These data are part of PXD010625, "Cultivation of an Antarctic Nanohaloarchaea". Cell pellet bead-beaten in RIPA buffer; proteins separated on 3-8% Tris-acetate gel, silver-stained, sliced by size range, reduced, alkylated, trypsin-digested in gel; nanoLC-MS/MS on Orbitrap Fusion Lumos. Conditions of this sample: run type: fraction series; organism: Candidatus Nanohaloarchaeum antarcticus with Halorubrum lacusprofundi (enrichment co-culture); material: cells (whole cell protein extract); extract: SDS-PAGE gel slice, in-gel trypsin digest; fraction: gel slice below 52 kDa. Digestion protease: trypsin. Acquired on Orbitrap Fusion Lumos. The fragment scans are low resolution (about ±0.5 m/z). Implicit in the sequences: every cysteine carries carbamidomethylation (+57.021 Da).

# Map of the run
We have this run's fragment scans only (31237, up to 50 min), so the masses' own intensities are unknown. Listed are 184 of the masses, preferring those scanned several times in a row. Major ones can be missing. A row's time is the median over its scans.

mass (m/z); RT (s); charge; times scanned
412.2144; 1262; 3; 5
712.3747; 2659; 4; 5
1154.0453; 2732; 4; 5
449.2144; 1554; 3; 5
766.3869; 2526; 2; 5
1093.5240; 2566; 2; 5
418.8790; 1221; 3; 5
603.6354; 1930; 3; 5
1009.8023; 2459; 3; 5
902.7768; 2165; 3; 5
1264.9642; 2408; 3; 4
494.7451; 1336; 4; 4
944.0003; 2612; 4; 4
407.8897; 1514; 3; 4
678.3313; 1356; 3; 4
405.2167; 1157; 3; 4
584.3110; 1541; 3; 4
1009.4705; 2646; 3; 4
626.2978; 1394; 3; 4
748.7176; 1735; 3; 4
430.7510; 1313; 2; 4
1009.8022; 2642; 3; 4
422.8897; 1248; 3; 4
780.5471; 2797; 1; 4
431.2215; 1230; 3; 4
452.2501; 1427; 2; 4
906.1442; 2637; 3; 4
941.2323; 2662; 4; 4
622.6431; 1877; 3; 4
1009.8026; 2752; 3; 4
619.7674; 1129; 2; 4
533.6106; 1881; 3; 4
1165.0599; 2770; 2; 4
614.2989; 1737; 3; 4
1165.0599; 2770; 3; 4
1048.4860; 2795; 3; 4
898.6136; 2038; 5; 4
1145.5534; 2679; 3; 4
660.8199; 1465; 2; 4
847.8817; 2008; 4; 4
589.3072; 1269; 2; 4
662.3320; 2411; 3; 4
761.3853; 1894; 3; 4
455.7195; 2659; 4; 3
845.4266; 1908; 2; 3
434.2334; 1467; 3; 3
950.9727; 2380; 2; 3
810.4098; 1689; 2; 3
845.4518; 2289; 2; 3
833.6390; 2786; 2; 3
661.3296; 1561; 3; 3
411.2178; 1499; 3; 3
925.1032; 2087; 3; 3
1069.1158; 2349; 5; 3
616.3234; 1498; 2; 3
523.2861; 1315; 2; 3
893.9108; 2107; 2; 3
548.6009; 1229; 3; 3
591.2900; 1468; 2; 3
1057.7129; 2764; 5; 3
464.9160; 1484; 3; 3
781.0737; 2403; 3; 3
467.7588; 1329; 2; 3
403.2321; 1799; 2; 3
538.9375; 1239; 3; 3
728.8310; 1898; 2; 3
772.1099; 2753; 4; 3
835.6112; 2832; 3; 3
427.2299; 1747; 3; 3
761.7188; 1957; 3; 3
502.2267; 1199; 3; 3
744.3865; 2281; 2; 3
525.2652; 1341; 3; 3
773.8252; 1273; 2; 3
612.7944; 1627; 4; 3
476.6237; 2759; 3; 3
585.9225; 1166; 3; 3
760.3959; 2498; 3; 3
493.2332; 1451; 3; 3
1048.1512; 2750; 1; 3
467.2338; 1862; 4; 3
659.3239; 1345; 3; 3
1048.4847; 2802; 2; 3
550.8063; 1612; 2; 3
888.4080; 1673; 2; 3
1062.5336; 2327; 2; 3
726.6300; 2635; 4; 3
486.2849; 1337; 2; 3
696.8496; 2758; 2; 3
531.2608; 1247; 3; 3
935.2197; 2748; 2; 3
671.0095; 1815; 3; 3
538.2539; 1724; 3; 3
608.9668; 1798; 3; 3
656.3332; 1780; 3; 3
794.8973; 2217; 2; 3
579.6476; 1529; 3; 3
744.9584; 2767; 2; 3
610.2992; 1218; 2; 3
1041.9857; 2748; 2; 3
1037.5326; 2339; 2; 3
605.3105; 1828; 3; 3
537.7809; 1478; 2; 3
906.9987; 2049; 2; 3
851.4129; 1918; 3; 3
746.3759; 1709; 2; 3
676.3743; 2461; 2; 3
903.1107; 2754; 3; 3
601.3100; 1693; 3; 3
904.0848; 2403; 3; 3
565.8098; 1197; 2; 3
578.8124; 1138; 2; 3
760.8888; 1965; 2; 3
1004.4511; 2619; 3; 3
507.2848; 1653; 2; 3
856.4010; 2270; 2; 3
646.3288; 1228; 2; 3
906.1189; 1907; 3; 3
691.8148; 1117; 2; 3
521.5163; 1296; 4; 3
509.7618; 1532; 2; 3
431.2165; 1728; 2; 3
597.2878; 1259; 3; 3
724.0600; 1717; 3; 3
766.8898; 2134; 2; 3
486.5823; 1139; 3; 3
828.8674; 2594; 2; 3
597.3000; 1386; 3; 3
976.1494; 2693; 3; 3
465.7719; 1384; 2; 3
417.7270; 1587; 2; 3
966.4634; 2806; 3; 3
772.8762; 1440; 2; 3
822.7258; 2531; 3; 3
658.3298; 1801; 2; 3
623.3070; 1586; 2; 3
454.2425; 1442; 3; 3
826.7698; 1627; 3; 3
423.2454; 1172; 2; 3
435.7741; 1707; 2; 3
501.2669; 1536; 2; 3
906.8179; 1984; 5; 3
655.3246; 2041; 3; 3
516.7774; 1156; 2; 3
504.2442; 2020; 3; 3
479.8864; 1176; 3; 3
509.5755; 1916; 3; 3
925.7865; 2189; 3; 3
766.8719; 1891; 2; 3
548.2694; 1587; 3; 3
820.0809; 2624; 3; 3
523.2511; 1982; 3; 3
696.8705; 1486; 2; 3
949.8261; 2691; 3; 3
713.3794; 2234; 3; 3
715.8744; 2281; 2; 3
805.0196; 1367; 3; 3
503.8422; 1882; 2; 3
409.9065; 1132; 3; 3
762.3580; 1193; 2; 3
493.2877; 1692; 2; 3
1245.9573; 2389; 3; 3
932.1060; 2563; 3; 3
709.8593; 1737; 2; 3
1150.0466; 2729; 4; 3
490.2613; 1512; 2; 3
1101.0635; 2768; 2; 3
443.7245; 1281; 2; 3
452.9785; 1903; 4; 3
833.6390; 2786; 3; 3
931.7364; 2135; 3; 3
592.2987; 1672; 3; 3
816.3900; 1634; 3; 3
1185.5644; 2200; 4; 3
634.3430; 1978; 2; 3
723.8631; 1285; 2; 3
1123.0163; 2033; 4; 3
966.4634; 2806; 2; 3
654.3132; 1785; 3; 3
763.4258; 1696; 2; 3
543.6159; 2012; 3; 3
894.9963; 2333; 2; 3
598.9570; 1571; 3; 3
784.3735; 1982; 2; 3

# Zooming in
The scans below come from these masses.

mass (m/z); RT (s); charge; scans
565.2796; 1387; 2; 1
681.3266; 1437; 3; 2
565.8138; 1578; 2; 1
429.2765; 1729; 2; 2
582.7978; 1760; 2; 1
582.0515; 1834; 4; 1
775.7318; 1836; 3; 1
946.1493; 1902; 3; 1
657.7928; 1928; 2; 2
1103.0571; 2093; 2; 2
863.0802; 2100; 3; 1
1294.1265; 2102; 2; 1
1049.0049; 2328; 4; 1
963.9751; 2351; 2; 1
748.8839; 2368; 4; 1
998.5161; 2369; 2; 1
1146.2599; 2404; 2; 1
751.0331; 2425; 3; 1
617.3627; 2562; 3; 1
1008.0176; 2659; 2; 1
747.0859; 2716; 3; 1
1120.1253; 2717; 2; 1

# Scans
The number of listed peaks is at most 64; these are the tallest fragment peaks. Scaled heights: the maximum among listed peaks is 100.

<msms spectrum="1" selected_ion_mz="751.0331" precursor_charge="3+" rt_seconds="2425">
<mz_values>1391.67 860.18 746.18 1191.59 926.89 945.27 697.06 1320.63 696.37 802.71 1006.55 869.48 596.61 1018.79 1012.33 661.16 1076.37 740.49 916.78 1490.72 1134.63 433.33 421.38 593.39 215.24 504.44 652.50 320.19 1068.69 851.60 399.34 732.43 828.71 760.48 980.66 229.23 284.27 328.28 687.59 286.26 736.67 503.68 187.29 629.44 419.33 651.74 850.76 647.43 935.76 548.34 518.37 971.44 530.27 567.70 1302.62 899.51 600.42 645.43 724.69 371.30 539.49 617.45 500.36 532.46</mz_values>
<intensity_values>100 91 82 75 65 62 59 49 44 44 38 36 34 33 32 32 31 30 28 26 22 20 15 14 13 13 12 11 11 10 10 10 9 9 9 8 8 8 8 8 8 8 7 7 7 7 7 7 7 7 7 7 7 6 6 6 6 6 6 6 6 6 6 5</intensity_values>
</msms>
Peak identities: 1391.67 is y13, 860.18 is y16++, 746.18 is y14++, 1191.59 is y11, 945.27 is y18++, 1320.63 is y12, 696.37 is y13++, 802.71 is y15++, 1006.55 is y8, 869.48 is y7, 596.61 is y11++, 1018.79 is y19++, 661.16 is y12++, 1076.37 is y20++, 740.49 is y6, 916.78 is y17++, 1490.72 is y14, 1134.63 is y10, 421.38 is y3, 593.39 is y5, 215.24 is b2, 732.43 is a7, 760.48 is b7, 687.59 is y13-H2O++, 187.29 is a2, 629.44 is b6-H2O, 419.33 is b4, 647.43 is b6, 518.37 is y4-H2O, 1302.62 is y12-H2O, 539.49 is y9++, 532.46 is b5
Peptide: VDFGLDLVAEGGAHEFGDVFR as its M+1 isotope, 99%

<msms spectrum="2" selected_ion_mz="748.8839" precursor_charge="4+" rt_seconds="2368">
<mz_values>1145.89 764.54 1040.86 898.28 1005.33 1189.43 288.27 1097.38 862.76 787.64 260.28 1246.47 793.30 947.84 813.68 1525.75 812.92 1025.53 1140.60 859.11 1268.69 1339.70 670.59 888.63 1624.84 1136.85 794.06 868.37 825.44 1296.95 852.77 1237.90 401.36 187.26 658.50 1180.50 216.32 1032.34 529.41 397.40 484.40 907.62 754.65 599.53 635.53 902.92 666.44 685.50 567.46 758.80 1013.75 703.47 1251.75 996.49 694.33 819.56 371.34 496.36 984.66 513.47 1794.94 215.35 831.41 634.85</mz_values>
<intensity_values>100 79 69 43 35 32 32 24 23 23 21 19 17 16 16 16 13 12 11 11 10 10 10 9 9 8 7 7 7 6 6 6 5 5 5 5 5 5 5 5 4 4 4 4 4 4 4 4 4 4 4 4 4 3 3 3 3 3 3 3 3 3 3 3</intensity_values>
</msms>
Peak identities: 1145.89 is y21++, 764.54 is y21+++, 1040.86 is y19++, 898.28 is y16++, 1005.33 is y18++, 1189.43 is y22++, 288.27 is b2, 1097.38 is y20++, 862.76 is y15++, 787.64 is y7 or y22-NH3+++, 260.28 is a2, 1246.47 is y23++, 793.30 is y22+++, 947.84 is y17++, 1525.75 is y13, 812.92 is y14++, 1025.53 is y9, 1140.60 is y10, 859.11 is y24-H2O+++ or y24-NH3+++, 1268.69 is y11, 1339.70 is y12, 670.59 is y12++ or y18+++, 888.63 is y8, 1624.84 is y14, 1136.85 is y21-H2O++, 1296.95 is y24++, 401.36 is b3, 658.50 is y6, 529.41 is y5, 484.40 is b4-H2O, 703.47 is b6, 371.34 is y3, 513.47 is y9++, 1794.94 is y16, 634.85 is y11++
Peptide: TWITNSPIADVAVVWAKDHTEEGTPVR, 99%

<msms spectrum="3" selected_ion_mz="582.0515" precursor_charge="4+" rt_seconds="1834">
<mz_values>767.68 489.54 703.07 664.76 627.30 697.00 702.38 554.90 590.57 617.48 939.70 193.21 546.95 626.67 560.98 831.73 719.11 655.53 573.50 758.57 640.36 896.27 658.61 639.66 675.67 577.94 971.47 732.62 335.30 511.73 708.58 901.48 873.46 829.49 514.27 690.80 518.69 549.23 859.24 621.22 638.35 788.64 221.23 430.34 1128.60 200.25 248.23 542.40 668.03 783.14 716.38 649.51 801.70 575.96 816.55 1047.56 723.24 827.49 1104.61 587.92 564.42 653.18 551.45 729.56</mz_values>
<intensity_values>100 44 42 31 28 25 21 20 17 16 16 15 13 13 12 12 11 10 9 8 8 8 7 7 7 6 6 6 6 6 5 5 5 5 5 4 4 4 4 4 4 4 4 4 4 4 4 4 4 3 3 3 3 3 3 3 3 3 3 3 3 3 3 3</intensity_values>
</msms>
Peak identities: 767.68 is y14++, 489.54 is y8++, 664.76 is y18+++, 702.38 is y19+++, 554.90 is y15+++, 590.57 is y10++, 617.48 is b12++, 939.70 is y17++ or b17-H2O++, 193.21 is a2, 546.95 is y9++, 626.67 is y17+++ or b17-H2O+++, 831.73 is y15++, 719.11 is y13++, 758.57 is y14-H2O++, 896.27 is y16++, 335.30 is b3, 221.23 is b2, 1128.60 is b11-H2O, 1047.56 is b10
Peptide: GYNLSEKPSAVSDYRIDALAR, 99%

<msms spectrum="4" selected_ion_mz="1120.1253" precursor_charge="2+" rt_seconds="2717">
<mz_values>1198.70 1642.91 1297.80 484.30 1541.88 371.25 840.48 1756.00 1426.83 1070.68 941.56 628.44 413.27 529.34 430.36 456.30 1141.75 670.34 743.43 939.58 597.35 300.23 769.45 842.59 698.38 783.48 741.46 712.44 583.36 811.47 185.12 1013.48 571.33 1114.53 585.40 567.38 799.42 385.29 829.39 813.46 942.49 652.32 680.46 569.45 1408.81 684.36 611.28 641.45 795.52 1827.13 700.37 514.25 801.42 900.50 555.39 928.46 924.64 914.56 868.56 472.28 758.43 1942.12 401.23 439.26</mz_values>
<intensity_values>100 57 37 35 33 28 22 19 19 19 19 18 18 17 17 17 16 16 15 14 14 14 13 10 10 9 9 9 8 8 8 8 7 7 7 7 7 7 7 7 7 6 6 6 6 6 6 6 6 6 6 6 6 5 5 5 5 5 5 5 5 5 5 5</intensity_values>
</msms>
Peak identities: 1198.70 is y12, 1642.91 is y16, 1297.80 is y13, 484.30 is b5, 1541.88 is y15, 1756.00 is y17, 1426.83 is y14, 1070.68 is y10, 941.56 is y9, 628.44 is y6, 413.27 is b4, 529.34 is y5, 430.36 is y4, 456.30 is a5, 1141.75 is y11, 670.34 is a7, 743.43 is y7, 597.35 is b6, 842.59 is y8, 698.38 is b7, 185.12 is b2, 1013.48 is a10, 571.33 is y11++, 385.29 is a4, 813.46 is b8, 942.49 is b9, 680.46 is b7-H2O, 569.45 is a6, 1408.81 is y14-H2O, 795.52 is b8-H2O, 1827.13 is y18, 924.64 is y9-NH3, 1942.12 is y19
Peptide: AILDALTDEVGAEVVDVVAVIK, 99%

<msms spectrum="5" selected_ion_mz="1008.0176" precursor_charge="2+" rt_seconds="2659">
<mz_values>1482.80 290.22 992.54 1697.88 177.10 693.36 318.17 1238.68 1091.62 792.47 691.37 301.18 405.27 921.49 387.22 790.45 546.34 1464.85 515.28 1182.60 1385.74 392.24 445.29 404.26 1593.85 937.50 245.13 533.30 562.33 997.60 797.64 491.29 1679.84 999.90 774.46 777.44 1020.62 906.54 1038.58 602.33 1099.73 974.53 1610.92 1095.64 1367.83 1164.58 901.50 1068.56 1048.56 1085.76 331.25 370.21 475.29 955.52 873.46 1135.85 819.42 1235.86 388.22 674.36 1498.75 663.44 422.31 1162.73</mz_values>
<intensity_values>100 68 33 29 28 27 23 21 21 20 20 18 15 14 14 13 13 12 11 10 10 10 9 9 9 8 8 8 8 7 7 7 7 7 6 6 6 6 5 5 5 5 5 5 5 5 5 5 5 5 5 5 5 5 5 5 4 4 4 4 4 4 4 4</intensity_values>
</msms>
Peak identities: -
Peptide: unknown

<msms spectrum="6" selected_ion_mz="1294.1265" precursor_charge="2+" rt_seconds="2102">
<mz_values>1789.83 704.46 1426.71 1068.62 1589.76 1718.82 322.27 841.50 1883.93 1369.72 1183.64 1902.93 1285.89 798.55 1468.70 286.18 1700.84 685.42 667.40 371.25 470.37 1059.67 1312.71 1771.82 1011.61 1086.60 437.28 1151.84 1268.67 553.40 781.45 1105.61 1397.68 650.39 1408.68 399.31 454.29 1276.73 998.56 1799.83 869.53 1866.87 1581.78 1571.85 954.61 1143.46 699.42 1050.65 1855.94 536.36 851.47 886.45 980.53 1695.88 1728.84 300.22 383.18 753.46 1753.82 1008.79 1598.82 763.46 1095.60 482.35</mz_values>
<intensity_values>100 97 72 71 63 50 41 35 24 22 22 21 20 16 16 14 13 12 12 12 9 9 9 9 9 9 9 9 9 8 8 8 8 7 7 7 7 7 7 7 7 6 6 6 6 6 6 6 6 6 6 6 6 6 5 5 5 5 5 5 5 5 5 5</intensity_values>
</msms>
Peak identities: 1789.83 is y17, 704.46 is y6, 1426.71 is y14, 1068.62 is y10, 1589.76 is y15, 1718.82 is y16, 322.27 is y2, 841.50 is y7, 1883.93 is b19, 1369.72 is y13, 1183.64 is y11, 1902.93 is y18, 798.55 is b8, 286.18 is b3, 1700.84 is y16-H2O, 685.42 is b7, 667.40 is b7-H2O, 371.25 is a4, 470.37 is b5, 1059.67 is y20++, 1312.71 is y12, 1771.82 is y17-H2O, 1011.61 is y9, 437.28 is y3, 1151.84 is y22++, 553.40 is b6-H2O, 781.45 is b8-NH3, 1408.68 is y14-H2O, 399.31 is b4, 998.56 is b10, 869.53 is b9, 1866.87 is b19-NH3, 1571.85 is y15-H2O, 954.61 is y8, 1050.65 is y10-H2O, 1855.94 is a19, 536.36 is y4, 851.47 is b9-H2O, 886.45 is y17-H2O++, 980.53 is b10-H2O, 1728.84 is b18-H2O
Peptide: VADLATNIAEYGGEDGGIHPAVDFR, 99%

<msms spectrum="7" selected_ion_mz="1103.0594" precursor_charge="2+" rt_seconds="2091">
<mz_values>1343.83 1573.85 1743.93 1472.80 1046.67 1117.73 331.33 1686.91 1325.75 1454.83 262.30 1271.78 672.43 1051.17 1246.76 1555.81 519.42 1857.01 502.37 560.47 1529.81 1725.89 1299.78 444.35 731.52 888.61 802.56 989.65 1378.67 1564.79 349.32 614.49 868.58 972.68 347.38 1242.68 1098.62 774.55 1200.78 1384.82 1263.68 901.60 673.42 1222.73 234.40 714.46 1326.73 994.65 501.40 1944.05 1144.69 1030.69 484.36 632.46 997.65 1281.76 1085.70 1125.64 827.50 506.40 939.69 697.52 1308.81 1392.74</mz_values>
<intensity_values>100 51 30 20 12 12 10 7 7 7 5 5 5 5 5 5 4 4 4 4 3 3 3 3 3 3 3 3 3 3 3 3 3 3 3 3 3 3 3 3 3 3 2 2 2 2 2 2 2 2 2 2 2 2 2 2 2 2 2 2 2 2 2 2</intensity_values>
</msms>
Peak identities: 1343.83 is y13, 1573.85 is y15, 1743.93 is y17, 1472.80 is y14, 1046.67 is y10, 1117.73 is y11, 331.33 is b3-H2O, 1686.91 is y16, 1325.75 is y13-H2O, 1454.83 is y14-H2O, 262.30 is b2, 672.43 is y13++, 1246.76 is y12, 1555.81 is y15-H2O, 519.42 is b5, 1857.01 is y18, 502.37 is b5-NH3, 560.47 is y5, 1725.89 is y17-H2O, 1299.78 is b13-H2O, 444.35 is b4-H2O, 888.61 is y8, 989.65 is y9, 349.32 is b3, 614.49 is b6-H2O, 347.38 is y3, 774.55 is y7, 501.40 is b5-H2O, 1944.05 is y19, 632.46 is b6
Peptide: NFSIGITEPEAGTNTLNVATR, 99%

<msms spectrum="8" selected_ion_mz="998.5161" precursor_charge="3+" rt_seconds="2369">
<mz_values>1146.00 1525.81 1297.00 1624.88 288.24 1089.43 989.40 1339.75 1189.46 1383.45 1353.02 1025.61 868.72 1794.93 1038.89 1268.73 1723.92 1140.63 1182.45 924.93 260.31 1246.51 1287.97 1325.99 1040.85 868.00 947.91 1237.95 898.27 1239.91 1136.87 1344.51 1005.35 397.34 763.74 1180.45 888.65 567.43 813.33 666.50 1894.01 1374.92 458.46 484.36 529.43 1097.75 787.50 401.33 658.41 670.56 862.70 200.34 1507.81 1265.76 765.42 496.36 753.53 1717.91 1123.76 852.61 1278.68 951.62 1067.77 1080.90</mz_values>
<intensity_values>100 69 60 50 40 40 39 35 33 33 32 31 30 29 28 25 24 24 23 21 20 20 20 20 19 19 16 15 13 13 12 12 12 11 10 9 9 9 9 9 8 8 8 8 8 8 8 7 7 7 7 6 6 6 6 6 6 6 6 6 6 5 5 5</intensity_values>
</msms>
Peak identities: 1146.00 is y21++, 1525.81 is y13, 1297.00 is y24++, 1624.88 is y14, 288.24 is b2, 1339.75 is y12, 1189.46 is y22++, 1353.02 is y25++, 1025.61 is y9, 1794.93 is y16, 1268.73 is y11, 1723.92 is y15, 1140.63 is y10, 260.31 is a2, 1246.51 is y23++, 1287.97 is y24-H2O++, 1040.85 is y19++, 947.91 is y17++, 898.27 is y16++, 1136.87 is y21-H2O++, 1344.51 is y25-H2O++, 1005.35 is y18++, 763.74 is y13++, 888.65 is y8, 813.33 is y14++, 1894.01 is y17, 484.36 is b4-H2O, 529.43 is y5, 787.50 is y7, 401.33 is b3, 658.41 is y6, 862.70 is y15++, 1507.81 is y13-H2O
Peptide: TWITNSPIADVAVVWAKDHTEEGTPVR as its M+1 isotope, 95%

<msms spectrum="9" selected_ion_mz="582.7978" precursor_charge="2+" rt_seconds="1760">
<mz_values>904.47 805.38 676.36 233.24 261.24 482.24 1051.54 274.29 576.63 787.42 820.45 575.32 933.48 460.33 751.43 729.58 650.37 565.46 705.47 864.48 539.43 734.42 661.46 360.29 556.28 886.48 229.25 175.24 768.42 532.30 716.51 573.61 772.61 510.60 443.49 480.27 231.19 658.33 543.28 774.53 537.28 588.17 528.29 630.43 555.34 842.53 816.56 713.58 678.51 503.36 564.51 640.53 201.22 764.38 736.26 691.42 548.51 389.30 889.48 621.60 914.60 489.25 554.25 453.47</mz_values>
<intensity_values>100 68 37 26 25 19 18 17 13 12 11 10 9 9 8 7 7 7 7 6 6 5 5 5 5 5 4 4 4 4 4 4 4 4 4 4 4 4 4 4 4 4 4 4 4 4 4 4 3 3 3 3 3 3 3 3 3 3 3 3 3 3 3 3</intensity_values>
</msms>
Peak identities: 904.47 is y8, 805.38 is y7, 676.36 is y6, 233.24 is a2, 261.24 is b2, 1051.54 is y9, 274.29 is y2, 787.42 is y7-H2O, 575.32 is y5, 460.33 is y4, 705.47 is b6, 360.29 is b3, 886.48 is y8-H2O, 175.24 is y1, 658.33 is y6-H2O, 389.30 is y3, 489.25 is b4
Peptide: LFVETDADVR, 99%

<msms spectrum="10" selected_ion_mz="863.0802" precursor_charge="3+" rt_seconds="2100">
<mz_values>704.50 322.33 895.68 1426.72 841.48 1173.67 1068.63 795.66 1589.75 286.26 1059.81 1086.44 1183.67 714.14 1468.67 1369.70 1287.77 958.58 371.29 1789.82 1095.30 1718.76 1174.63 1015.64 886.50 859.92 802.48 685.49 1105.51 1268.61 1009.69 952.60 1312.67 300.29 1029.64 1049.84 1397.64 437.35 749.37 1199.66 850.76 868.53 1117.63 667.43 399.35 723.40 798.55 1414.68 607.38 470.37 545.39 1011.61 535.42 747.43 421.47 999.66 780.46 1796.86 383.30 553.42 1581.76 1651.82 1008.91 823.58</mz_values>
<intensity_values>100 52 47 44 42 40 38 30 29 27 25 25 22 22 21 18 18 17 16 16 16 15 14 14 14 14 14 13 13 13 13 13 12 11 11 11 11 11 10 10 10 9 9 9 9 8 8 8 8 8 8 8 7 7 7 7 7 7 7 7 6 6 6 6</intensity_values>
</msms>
Same neutral mass as scan 6, in a different charge state and at about the same time. Recurring here: scan 6's y11, y12, y13, y14, y15, y16, y17 and y20++.
Peak identities: 704.50 is y6, 322.33 is y2, 895.68 is y17++, 1426.72 is y14, 841.48 is y7, 1068.63 is y10, 795.66 is y15++, 1589.75 is y15, 286.26 is b3, 1059.81 is y20++, 1183.67 is y11, 714.14 is y14++, 1369.70 is y13, 371.29 is a4, 1789.82 is y17, 1095.30 is y21++, 1718.76 is y16, 886.50 is y17-H2O++, 859.92 is y16++, 685.49 is y13++ or b7, 1312.67 is y12, 437.35 is y3, 667.43 is b7-H2O, 399.35 is b4, 798.55 is b8, 607.38 is y5, 470.37 is b5, 1011.61 is y9, 421.47 is y7++, 553.42 is b6-H2O, 1008.91 is y19++, 823.58 is y7-H2O
Peptide: VADLATNIAEYGGEDGGIHPAVDFR, 90%

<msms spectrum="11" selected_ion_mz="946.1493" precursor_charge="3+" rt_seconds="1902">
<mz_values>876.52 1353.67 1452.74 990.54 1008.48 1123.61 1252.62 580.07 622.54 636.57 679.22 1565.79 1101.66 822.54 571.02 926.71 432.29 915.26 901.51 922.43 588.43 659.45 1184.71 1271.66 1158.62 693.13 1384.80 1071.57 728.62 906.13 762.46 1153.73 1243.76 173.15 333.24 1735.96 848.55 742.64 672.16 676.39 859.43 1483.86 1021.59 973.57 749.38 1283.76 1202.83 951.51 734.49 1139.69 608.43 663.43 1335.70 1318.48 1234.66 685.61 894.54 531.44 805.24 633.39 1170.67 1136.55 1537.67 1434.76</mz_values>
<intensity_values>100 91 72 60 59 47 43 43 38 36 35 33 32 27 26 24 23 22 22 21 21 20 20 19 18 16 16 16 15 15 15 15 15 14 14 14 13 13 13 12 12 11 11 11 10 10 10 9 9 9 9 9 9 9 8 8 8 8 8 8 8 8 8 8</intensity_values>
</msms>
Peak identities: 876.52 is b7, 1353.67 is y13, 1452.74 is y14, 990.54 is y10-H2O, 1008.48 is y10, 1123.61 is y11, 1252.62 is y12, 580.07 is b10++, 636.57 is b11++, 1565.79 is y15, 1101.66 is b9, 822.54 is y8, 432.29 is y4, 915.26 is b16++, 588.43 is y6, 659.45 is y7, 1271.66 is b11, 1158.62 is b10, 693.13 is b12++, 1384.80 is b12, 906.13 is b16-H2O++, 762.46 is b6, 1153.73 is b21++, 1243.76 is a11 or b23-H2O++, 173.15 is a2, 333.24 is y3, 1735.96 is y17, 742.64 is b13++, 859.43 is b7-NH3, 1483.86 is b13, 973.57 is b8, 951.51 is y9, 1335.70 is y13-H2O, 1234.66 is y12-H2O, 531.44 is y5, 633.39 is b5, 1434.76 is y14-H2O
Peptide: SIFERENPKGIIVTEDGEYAGVVGEK, 99%

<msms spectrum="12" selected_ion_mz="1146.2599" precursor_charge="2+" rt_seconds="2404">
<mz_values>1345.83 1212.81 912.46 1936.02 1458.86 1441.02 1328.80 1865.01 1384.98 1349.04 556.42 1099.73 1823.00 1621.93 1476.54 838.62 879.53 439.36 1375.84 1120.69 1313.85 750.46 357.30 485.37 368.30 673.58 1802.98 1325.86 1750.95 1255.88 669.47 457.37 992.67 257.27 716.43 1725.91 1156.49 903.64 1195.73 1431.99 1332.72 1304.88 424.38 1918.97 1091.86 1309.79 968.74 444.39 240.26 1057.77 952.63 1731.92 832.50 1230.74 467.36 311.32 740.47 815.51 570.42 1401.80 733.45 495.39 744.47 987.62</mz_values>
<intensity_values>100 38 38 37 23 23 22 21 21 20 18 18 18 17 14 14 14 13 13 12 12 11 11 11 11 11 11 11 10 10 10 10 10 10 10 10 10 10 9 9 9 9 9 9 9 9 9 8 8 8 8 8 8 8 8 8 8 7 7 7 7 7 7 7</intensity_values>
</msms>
Peak identities: -
Peptide: unassigned

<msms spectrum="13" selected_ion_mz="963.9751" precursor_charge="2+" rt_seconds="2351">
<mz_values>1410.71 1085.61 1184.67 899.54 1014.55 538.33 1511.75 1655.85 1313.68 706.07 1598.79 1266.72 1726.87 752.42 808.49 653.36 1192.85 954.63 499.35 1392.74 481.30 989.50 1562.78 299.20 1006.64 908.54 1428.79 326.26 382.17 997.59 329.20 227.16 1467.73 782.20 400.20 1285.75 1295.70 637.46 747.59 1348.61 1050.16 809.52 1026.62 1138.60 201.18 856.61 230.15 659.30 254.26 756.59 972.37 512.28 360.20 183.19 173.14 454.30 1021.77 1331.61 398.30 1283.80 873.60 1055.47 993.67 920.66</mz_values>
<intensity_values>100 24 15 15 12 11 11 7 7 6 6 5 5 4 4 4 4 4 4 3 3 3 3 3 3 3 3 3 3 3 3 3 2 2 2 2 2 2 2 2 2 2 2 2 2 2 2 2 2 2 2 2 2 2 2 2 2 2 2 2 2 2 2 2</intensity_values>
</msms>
Peak identities: 1410.71 is y12, 1085.61 is y9, 1184.67 is y10, 899.54 is y7, 1014.55 is y8, 538.33 is y4, 1511.75 is y13, 1655.85 is y15, 1313.68 is y11, 706.07 is y12++, 1598.79 is y14, 1726.87 is y16, 752.42 is y6, 653.36 is y5, 499.35 is b6-H2O, 1392.74 is y12-H2O, 997.59 is y8-NH3, 329.20 is b4, 1295.70 is y11-H2O, 747.59 is y13-H2O++, 201.18 is b2, 183.19 is b2-H2O, 173.14 is a2
Peptide: VTAGSTPEVADFVDSLYR, 99%

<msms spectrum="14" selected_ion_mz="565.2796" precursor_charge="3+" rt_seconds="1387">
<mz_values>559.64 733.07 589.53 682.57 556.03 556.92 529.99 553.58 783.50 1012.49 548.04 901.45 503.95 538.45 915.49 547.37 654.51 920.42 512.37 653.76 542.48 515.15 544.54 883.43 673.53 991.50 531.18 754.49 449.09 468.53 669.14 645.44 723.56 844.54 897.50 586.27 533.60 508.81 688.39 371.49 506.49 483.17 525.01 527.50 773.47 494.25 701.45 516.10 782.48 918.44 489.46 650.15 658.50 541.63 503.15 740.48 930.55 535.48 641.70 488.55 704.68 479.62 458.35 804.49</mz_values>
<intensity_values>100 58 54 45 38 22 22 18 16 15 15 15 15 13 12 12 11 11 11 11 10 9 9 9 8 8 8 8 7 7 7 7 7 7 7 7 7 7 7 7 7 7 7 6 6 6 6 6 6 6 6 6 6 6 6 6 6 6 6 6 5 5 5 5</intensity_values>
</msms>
Peak identities: 733.07 is y14++, 589.53 is y11++, 682.57 is y13++ or b14++, 783.50 is y15++, 503.95 is y9++, 653.76 is y12++, 688.39 is b7, 658.50 is y5
Peptide: QTTGEGNAGGYVVERR, 99%

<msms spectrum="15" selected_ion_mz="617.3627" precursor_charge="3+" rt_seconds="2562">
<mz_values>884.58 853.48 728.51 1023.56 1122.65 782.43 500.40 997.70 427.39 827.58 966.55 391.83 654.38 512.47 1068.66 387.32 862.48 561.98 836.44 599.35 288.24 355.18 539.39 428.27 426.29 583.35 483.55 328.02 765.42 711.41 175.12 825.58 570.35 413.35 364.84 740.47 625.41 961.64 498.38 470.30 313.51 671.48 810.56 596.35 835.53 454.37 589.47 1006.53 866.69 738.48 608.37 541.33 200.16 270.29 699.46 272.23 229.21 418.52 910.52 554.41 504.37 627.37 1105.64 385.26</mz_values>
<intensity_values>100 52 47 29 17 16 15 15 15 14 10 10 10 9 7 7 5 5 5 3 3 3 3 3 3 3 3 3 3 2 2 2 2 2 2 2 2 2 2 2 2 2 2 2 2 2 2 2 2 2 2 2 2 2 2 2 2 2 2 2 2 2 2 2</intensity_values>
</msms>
Peak identities: 884.58 is y8, 853.48 is b8, 728.51 is y6, 1023.56 is b10, 1122.65 is b11, 782.43 is b7, 500.40 is y4, 997.70 is y9, 427.39 is b8++, 827.58 is y7, 966.55 is b9, 391.83 is b7++, 654.38 is b6, 512.47 is b10++, 1068.66 is y10, 387.32 is y3, 561.98 is b11++, 836.44 is b8-NH3, 288.24 is y2, 765.42 is b7-NH3, 175.12 is y1, 364.84 is y6++, 810.56 is y7-NH3, 835.53 is b8-H2O, 200.16 is b2
Peptide: AKLDPEQAIGVLDLVLR, 99%

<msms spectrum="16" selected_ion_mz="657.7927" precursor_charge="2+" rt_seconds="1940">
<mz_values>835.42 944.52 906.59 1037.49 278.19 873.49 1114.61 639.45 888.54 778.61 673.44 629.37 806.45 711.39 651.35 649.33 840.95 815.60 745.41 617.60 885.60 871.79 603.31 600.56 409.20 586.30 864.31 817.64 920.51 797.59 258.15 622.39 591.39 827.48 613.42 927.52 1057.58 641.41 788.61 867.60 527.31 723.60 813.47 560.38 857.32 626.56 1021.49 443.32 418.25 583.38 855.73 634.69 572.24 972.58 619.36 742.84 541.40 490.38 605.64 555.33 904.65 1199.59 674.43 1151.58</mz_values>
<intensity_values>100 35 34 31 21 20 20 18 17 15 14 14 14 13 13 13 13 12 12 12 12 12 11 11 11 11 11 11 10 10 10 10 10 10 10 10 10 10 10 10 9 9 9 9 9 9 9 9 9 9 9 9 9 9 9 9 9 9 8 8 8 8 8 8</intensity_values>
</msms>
Peak identities: 835.42 is y7, 906.59 is y8, 1037.49 is y9, 278.19 is b2, 409.20 is b3, 591.39 is y5, 418.25 is y7++, 1151.58 is y10
Peptide: YNMAPFSVDDR, 98%

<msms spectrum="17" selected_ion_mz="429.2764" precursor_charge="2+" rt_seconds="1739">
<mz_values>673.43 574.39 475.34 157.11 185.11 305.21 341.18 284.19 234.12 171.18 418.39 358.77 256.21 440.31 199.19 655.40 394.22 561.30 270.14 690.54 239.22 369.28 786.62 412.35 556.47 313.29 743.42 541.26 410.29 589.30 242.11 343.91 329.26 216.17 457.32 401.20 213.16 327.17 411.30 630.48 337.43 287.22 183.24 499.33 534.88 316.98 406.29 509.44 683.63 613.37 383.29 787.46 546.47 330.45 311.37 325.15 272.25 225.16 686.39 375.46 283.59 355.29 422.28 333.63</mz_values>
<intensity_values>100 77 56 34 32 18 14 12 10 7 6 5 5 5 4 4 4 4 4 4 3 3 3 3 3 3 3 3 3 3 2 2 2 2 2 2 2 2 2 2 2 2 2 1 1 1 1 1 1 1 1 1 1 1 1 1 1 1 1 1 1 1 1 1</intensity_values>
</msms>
Peak identities: 673.43 is y7, 574.39 is y6, 475.34 is y5, 157.11 is a2, 185.11 is b2, 305.21 is y3, 284.19 is b3, 234.12 is y2, 418.39 is y4, 256.21 is a3, 440.31 is b5, 655.40 is y7-H2O, 786.62 is y8, 412.35 is a5, 556.47 is y6-H2O, 216.17 is y2-H2O, 457.32 is y5-H2O, 401.20 is y4-NH3, 787.46 is y8 isotope
Peptide: ALVVGIASK, 99%

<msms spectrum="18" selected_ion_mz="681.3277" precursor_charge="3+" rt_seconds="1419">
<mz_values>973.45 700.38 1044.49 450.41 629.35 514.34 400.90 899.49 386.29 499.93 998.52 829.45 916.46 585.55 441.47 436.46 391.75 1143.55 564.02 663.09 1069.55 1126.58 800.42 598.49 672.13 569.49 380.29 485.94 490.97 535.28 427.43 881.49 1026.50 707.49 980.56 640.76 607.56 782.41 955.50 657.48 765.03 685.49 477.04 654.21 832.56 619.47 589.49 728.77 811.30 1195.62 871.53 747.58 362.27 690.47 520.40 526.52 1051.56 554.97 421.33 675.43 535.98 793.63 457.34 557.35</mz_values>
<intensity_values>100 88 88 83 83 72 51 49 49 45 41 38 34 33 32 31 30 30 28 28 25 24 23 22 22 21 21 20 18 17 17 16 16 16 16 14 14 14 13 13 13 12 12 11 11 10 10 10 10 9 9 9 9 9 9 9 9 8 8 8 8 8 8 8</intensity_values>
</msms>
Peak identities: 973.45 is y11, 700.38 is y8, 1044.49 is y12, 450.41 is b8++, 629.35 is y7, 514.34 is y6, 400.90 is b7++, 899.49 is b8, 386.29 is y4, 499.93 is b9++, 998.52 is b9, 829.45 is y9, 916.46 is y10, 585.55 is b18+++, 1143.55 is y13, 564.02 is b11++, 663.09 is b13-H2O++, 1069.55 is b10, 1126.58 is b11, 800.42 is b7, 672.13 is b13++, 380.29 is b3, 535.28 is b10++, 881.49 is b8-H2O, 707.49 is b14++, 980.56 is b9-H2O, 607.56 is b12++, 782.41 is b7-H2O, 955.50 is y11-H2O, 765.03 is b15++, 685.49 is b6, 1195.62 is b12-H2O, 871.53 is a8, 362.27 is b3-H2O, 526.52 is b10-H2O++, 1051.56 is b10-H2O, 554.97 is b11-H2O++ or y18+++, 675.43 is precursor-H2O+++, 793.63 is b16++, 457.34 is y5
Peptide: ELHPAHDVVAGSEADGAPGGR, 99%

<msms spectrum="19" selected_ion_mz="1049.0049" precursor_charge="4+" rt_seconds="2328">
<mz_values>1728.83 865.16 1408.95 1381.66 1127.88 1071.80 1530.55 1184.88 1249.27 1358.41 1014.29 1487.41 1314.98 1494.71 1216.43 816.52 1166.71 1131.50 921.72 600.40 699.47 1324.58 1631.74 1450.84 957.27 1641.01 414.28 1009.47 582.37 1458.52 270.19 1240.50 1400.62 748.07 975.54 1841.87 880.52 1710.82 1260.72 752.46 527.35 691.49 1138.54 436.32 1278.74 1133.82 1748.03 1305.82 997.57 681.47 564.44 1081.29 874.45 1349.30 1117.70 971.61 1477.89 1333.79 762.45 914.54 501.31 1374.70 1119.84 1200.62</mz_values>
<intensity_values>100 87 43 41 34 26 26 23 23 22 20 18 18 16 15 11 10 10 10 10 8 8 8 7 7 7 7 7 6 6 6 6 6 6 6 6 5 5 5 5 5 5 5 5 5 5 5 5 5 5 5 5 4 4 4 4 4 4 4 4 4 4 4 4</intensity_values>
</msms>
Peak identities: 1728.83 is y15, 865.16 is y15++, 1408.95 is y25++, 1381.66 is y12, 1127.88 is y20++, 1071.80 is y19++, 1530.55 is y28++, 1184.88 is y21++, 1249.27 is y22++, 1358.41 is y24++, 1014.29 is y18++, 1314.98 is y23++, 1494.71 is y13, 1216.43 is y35-H2O+++, 816.52 is y14++, 921.72 is y16++, 600.40 is b6, 699.47 is b7, 1324.58 is y11, 1631.74 is y14, 1450.84 is a16, 1009.47 is y8, 582.37 is b6-H2O, 1458.52 is y26++, 270.19 is b3-H2O, 748.07 is y13++, 1841.87 is y16, 880.52 is y7, 1710.82 is y15-H2O, 1260.72 is b14-H2O, 752.46 is y6, 691.49 is y12++, 1138.54 is y9, 1278.74 is b14, 1748.03 is y33++, 681.47 is b7-H2O, 1349.30 is y24-H2O++, 971.61 is b11, 914.54 is b10, 501.31 is a5
Peptide: VSTLQAVSGAGYSGVTSMEIIDNAIPHIGGEEEKMETESR, 99%

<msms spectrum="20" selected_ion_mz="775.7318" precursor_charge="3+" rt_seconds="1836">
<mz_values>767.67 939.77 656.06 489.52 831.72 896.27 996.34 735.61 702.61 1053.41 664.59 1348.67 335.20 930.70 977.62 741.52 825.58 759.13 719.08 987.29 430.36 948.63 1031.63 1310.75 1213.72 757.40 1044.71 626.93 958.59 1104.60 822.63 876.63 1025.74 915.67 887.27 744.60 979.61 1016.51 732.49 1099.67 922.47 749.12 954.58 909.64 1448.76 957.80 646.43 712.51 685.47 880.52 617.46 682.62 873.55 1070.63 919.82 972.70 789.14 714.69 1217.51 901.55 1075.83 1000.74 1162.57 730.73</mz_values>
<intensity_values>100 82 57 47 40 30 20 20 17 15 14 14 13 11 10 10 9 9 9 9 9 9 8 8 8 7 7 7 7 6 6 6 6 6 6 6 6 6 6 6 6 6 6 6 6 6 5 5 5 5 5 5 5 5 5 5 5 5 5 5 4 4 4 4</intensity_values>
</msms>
The same neutral mass as scan 3, in a different charge state and at about the same time. Recurring here: scan 3's b12++, y8++, y13++, y14++, y15++, y16++, y18+++ and y19+++.
Peak identities: 767.67 is y14++, 939.77 is y17++, 656.06 is b18+++, 489.52 is y8++, 831.72 is y15++, 896.27 is y16++, 996.34 is y18++, 702.61 is y19+++, 1053.41 is y19++, 664.59 is y18+++, 1348.67 is b13, 335.20 is b3, 930.70 is y17-H2O++, 977.62 is y8, 825.58 is b15-H2O++, 719.08 is y13++, 987.29 is y18-H2O++, 430.36 is y4, 948.63 is b17++, 1031.63 is b19-H2O++, 958.59 is b9-H2O, 646.43 is b6-H2O, 617.46 is b12++
Peptide: GYNLSEKPSAVSDYRIDALAR, 99%

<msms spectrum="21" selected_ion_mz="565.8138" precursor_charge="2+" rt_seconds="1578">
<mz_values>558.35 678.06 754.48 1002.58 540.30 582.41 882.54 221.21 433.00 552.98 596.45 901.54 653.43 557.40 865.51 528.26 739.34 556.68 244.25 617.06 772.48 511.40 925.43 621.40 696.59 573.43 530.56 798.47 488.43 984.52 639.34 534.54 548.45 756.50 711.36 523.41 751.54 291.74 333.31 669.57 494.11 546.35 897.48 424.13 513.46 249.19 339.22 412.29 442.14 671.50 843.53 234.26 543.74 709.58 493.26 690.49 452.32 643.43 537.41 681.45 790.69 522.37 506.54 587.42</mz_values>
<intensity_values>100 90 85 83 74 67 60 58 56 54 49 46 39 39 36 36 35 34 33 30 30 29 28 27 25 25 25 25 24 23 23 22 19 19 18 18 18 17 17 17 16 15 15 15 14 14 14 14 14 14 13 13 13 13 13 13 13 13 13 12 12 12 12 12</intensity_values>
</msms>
Peak identities: 558.35 is y4, 1002.58 is y8, 901.54 is y7, 556.68 is precursor-H2O++, 772.48 is y6, 573.43 is b5, 798.47 is b7, 984.52 is b8, 333.31 is y2, 671.50 is y5
Peptide: KTETIPQWK, 98%

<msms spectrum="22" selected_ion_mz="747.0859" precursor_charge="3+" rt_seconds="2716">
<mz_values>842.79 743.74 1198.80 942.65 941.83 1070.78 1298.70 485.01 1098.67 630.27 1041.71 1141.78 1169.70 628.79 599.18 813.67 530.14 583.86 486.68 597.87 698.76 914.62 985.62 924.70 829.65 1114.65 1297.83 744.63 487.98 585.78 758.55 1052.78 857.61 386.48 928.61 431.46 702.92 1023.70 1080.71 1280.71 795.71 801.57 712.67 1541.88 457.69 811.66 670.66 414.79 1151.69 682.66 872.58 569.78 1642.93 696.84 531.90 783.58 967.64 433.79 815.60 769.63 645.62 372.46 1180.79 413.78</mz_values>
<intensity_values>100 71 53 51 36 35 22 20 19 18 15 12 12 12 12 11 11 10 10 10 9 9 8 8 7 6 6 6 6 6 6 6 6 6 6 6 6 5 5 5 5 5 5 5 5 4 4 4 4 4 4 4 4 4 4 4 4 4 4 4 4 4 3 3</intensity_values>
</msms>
The same neutral mass as scan 4, in a different charge state and at about the same time. Shared peaks include scan 4's y8, y9, y10, y11, y12, y13, y15 and y16.
Peak identities: 842.79 is y8, 743.74 is y7, 1198.80 is y12, 942.65 is b9, 941.83 is y9, 1070.78 is y10, 1298.70 is b13, 1098.67 is b11, 1041.71 is b10, 1141.78 is y11, 1169.70 is b12, 628.79 is y6, 813.67 is b8, 698.76 is b7, 1297.83 is y13, 744.63 is y7 isotope, 1052.78 is y10-H2O, 1023.70 is b10-H2O, 1080.71 is b11-H2O, 795.71 is b8-H2O, 1541.88 is y15, 1151.69 is b12-H2O, 1642.93 is y16, 372.46 is y7++
Peptide: AILDALTDEVGAEVVDVVAVIK, 99%

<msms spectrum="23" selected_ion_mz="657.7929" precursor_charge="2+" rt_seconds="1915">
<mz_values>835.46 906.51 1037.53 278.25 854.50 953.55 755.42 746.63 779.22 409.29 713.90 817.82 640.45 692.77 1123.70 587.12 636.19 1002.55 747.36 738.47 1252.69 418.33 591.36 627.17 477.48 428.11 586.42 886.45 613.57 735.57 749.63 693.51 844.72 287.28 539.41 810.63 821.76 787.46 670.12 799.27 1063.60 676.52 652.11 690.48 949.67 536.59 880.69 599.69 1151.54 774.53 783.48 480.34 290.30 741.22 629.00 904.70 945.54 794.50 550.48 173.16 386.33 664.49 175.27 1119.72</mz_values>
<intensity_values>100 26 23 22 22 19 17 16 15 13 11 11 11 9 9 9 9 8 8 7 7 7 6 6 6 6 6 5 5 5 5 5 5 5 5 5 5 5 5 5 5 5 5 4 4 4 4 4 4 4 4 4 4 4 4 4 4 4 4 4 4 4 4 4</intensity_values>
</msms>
Same precursor as scan 16 and at about the same time. The peaks in common include that scan's b2, b3, y5, y7, y7++, y8, y9 and y10.
Peak identities: 835.46 is y7, 906.51 is y8, 1037.53 is y9, 278.25 is b2, 409.29 is b3, 738.47 is y6, 418.33 is y7++, 591.36 is y5, 1151.54 is y10, 480.34 is b4, 290.30 is y2, 175.27 is y1
Peptide: YNMAPFSVDDR, 99%

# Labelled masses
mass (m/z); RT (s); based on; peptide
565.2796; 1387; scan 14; QTTGEGNAGGYVVERR
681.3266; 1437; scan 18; ELHPAHDVVAGSEADGAPGGR
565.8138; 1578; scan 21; KTETIPQWK
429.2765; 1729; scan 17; ALVVGIASK
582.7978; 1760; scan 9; LFVETDADVR
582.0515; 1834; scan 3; GYNLSEKPSAVSDYRIDALAR
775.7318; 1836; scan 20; GYNLSEKPSAVSDYRIDALAR
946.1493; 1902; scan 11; SIFERENPKGIIVTEDGEYAGVVGEK
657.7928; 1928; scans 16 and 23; YNMAPFSVDDR
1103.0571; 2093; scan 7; NFSIGITEPEAGTNTLNVATR
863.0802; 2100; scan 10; VADLATNIAEYGGEDGGIHPAVDFR
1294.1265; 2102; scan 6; VADLATNIAEYGGEDGGIHPAVDFR
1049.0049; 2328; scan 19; VSTLQAVSGAGYSGVTSMEIIDNAIPHIGGEEEKMETESR
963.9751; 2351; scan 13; VTAGSTPEVADFVDSLYR
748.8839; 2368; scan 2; TWITNSPIADVAVVWAKDHTEEGTPVR
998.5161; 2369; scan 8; TWITNSPIADVAVVWAKDHTEEGTPVR as its M+1 isotope
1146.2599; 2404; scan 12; no label
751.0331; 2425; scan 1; VDFGLDLVAEGGAHEFGDVFR as its M+1 isotope
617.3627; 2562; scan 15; AKLDPEQAIGVLDLVLR
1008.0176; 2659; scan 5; no label
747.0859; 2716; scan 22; AILDALTDEVGAEVVDVVAVIK
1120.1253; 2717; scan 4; AILDALTDEVGAEVVDVVAVIK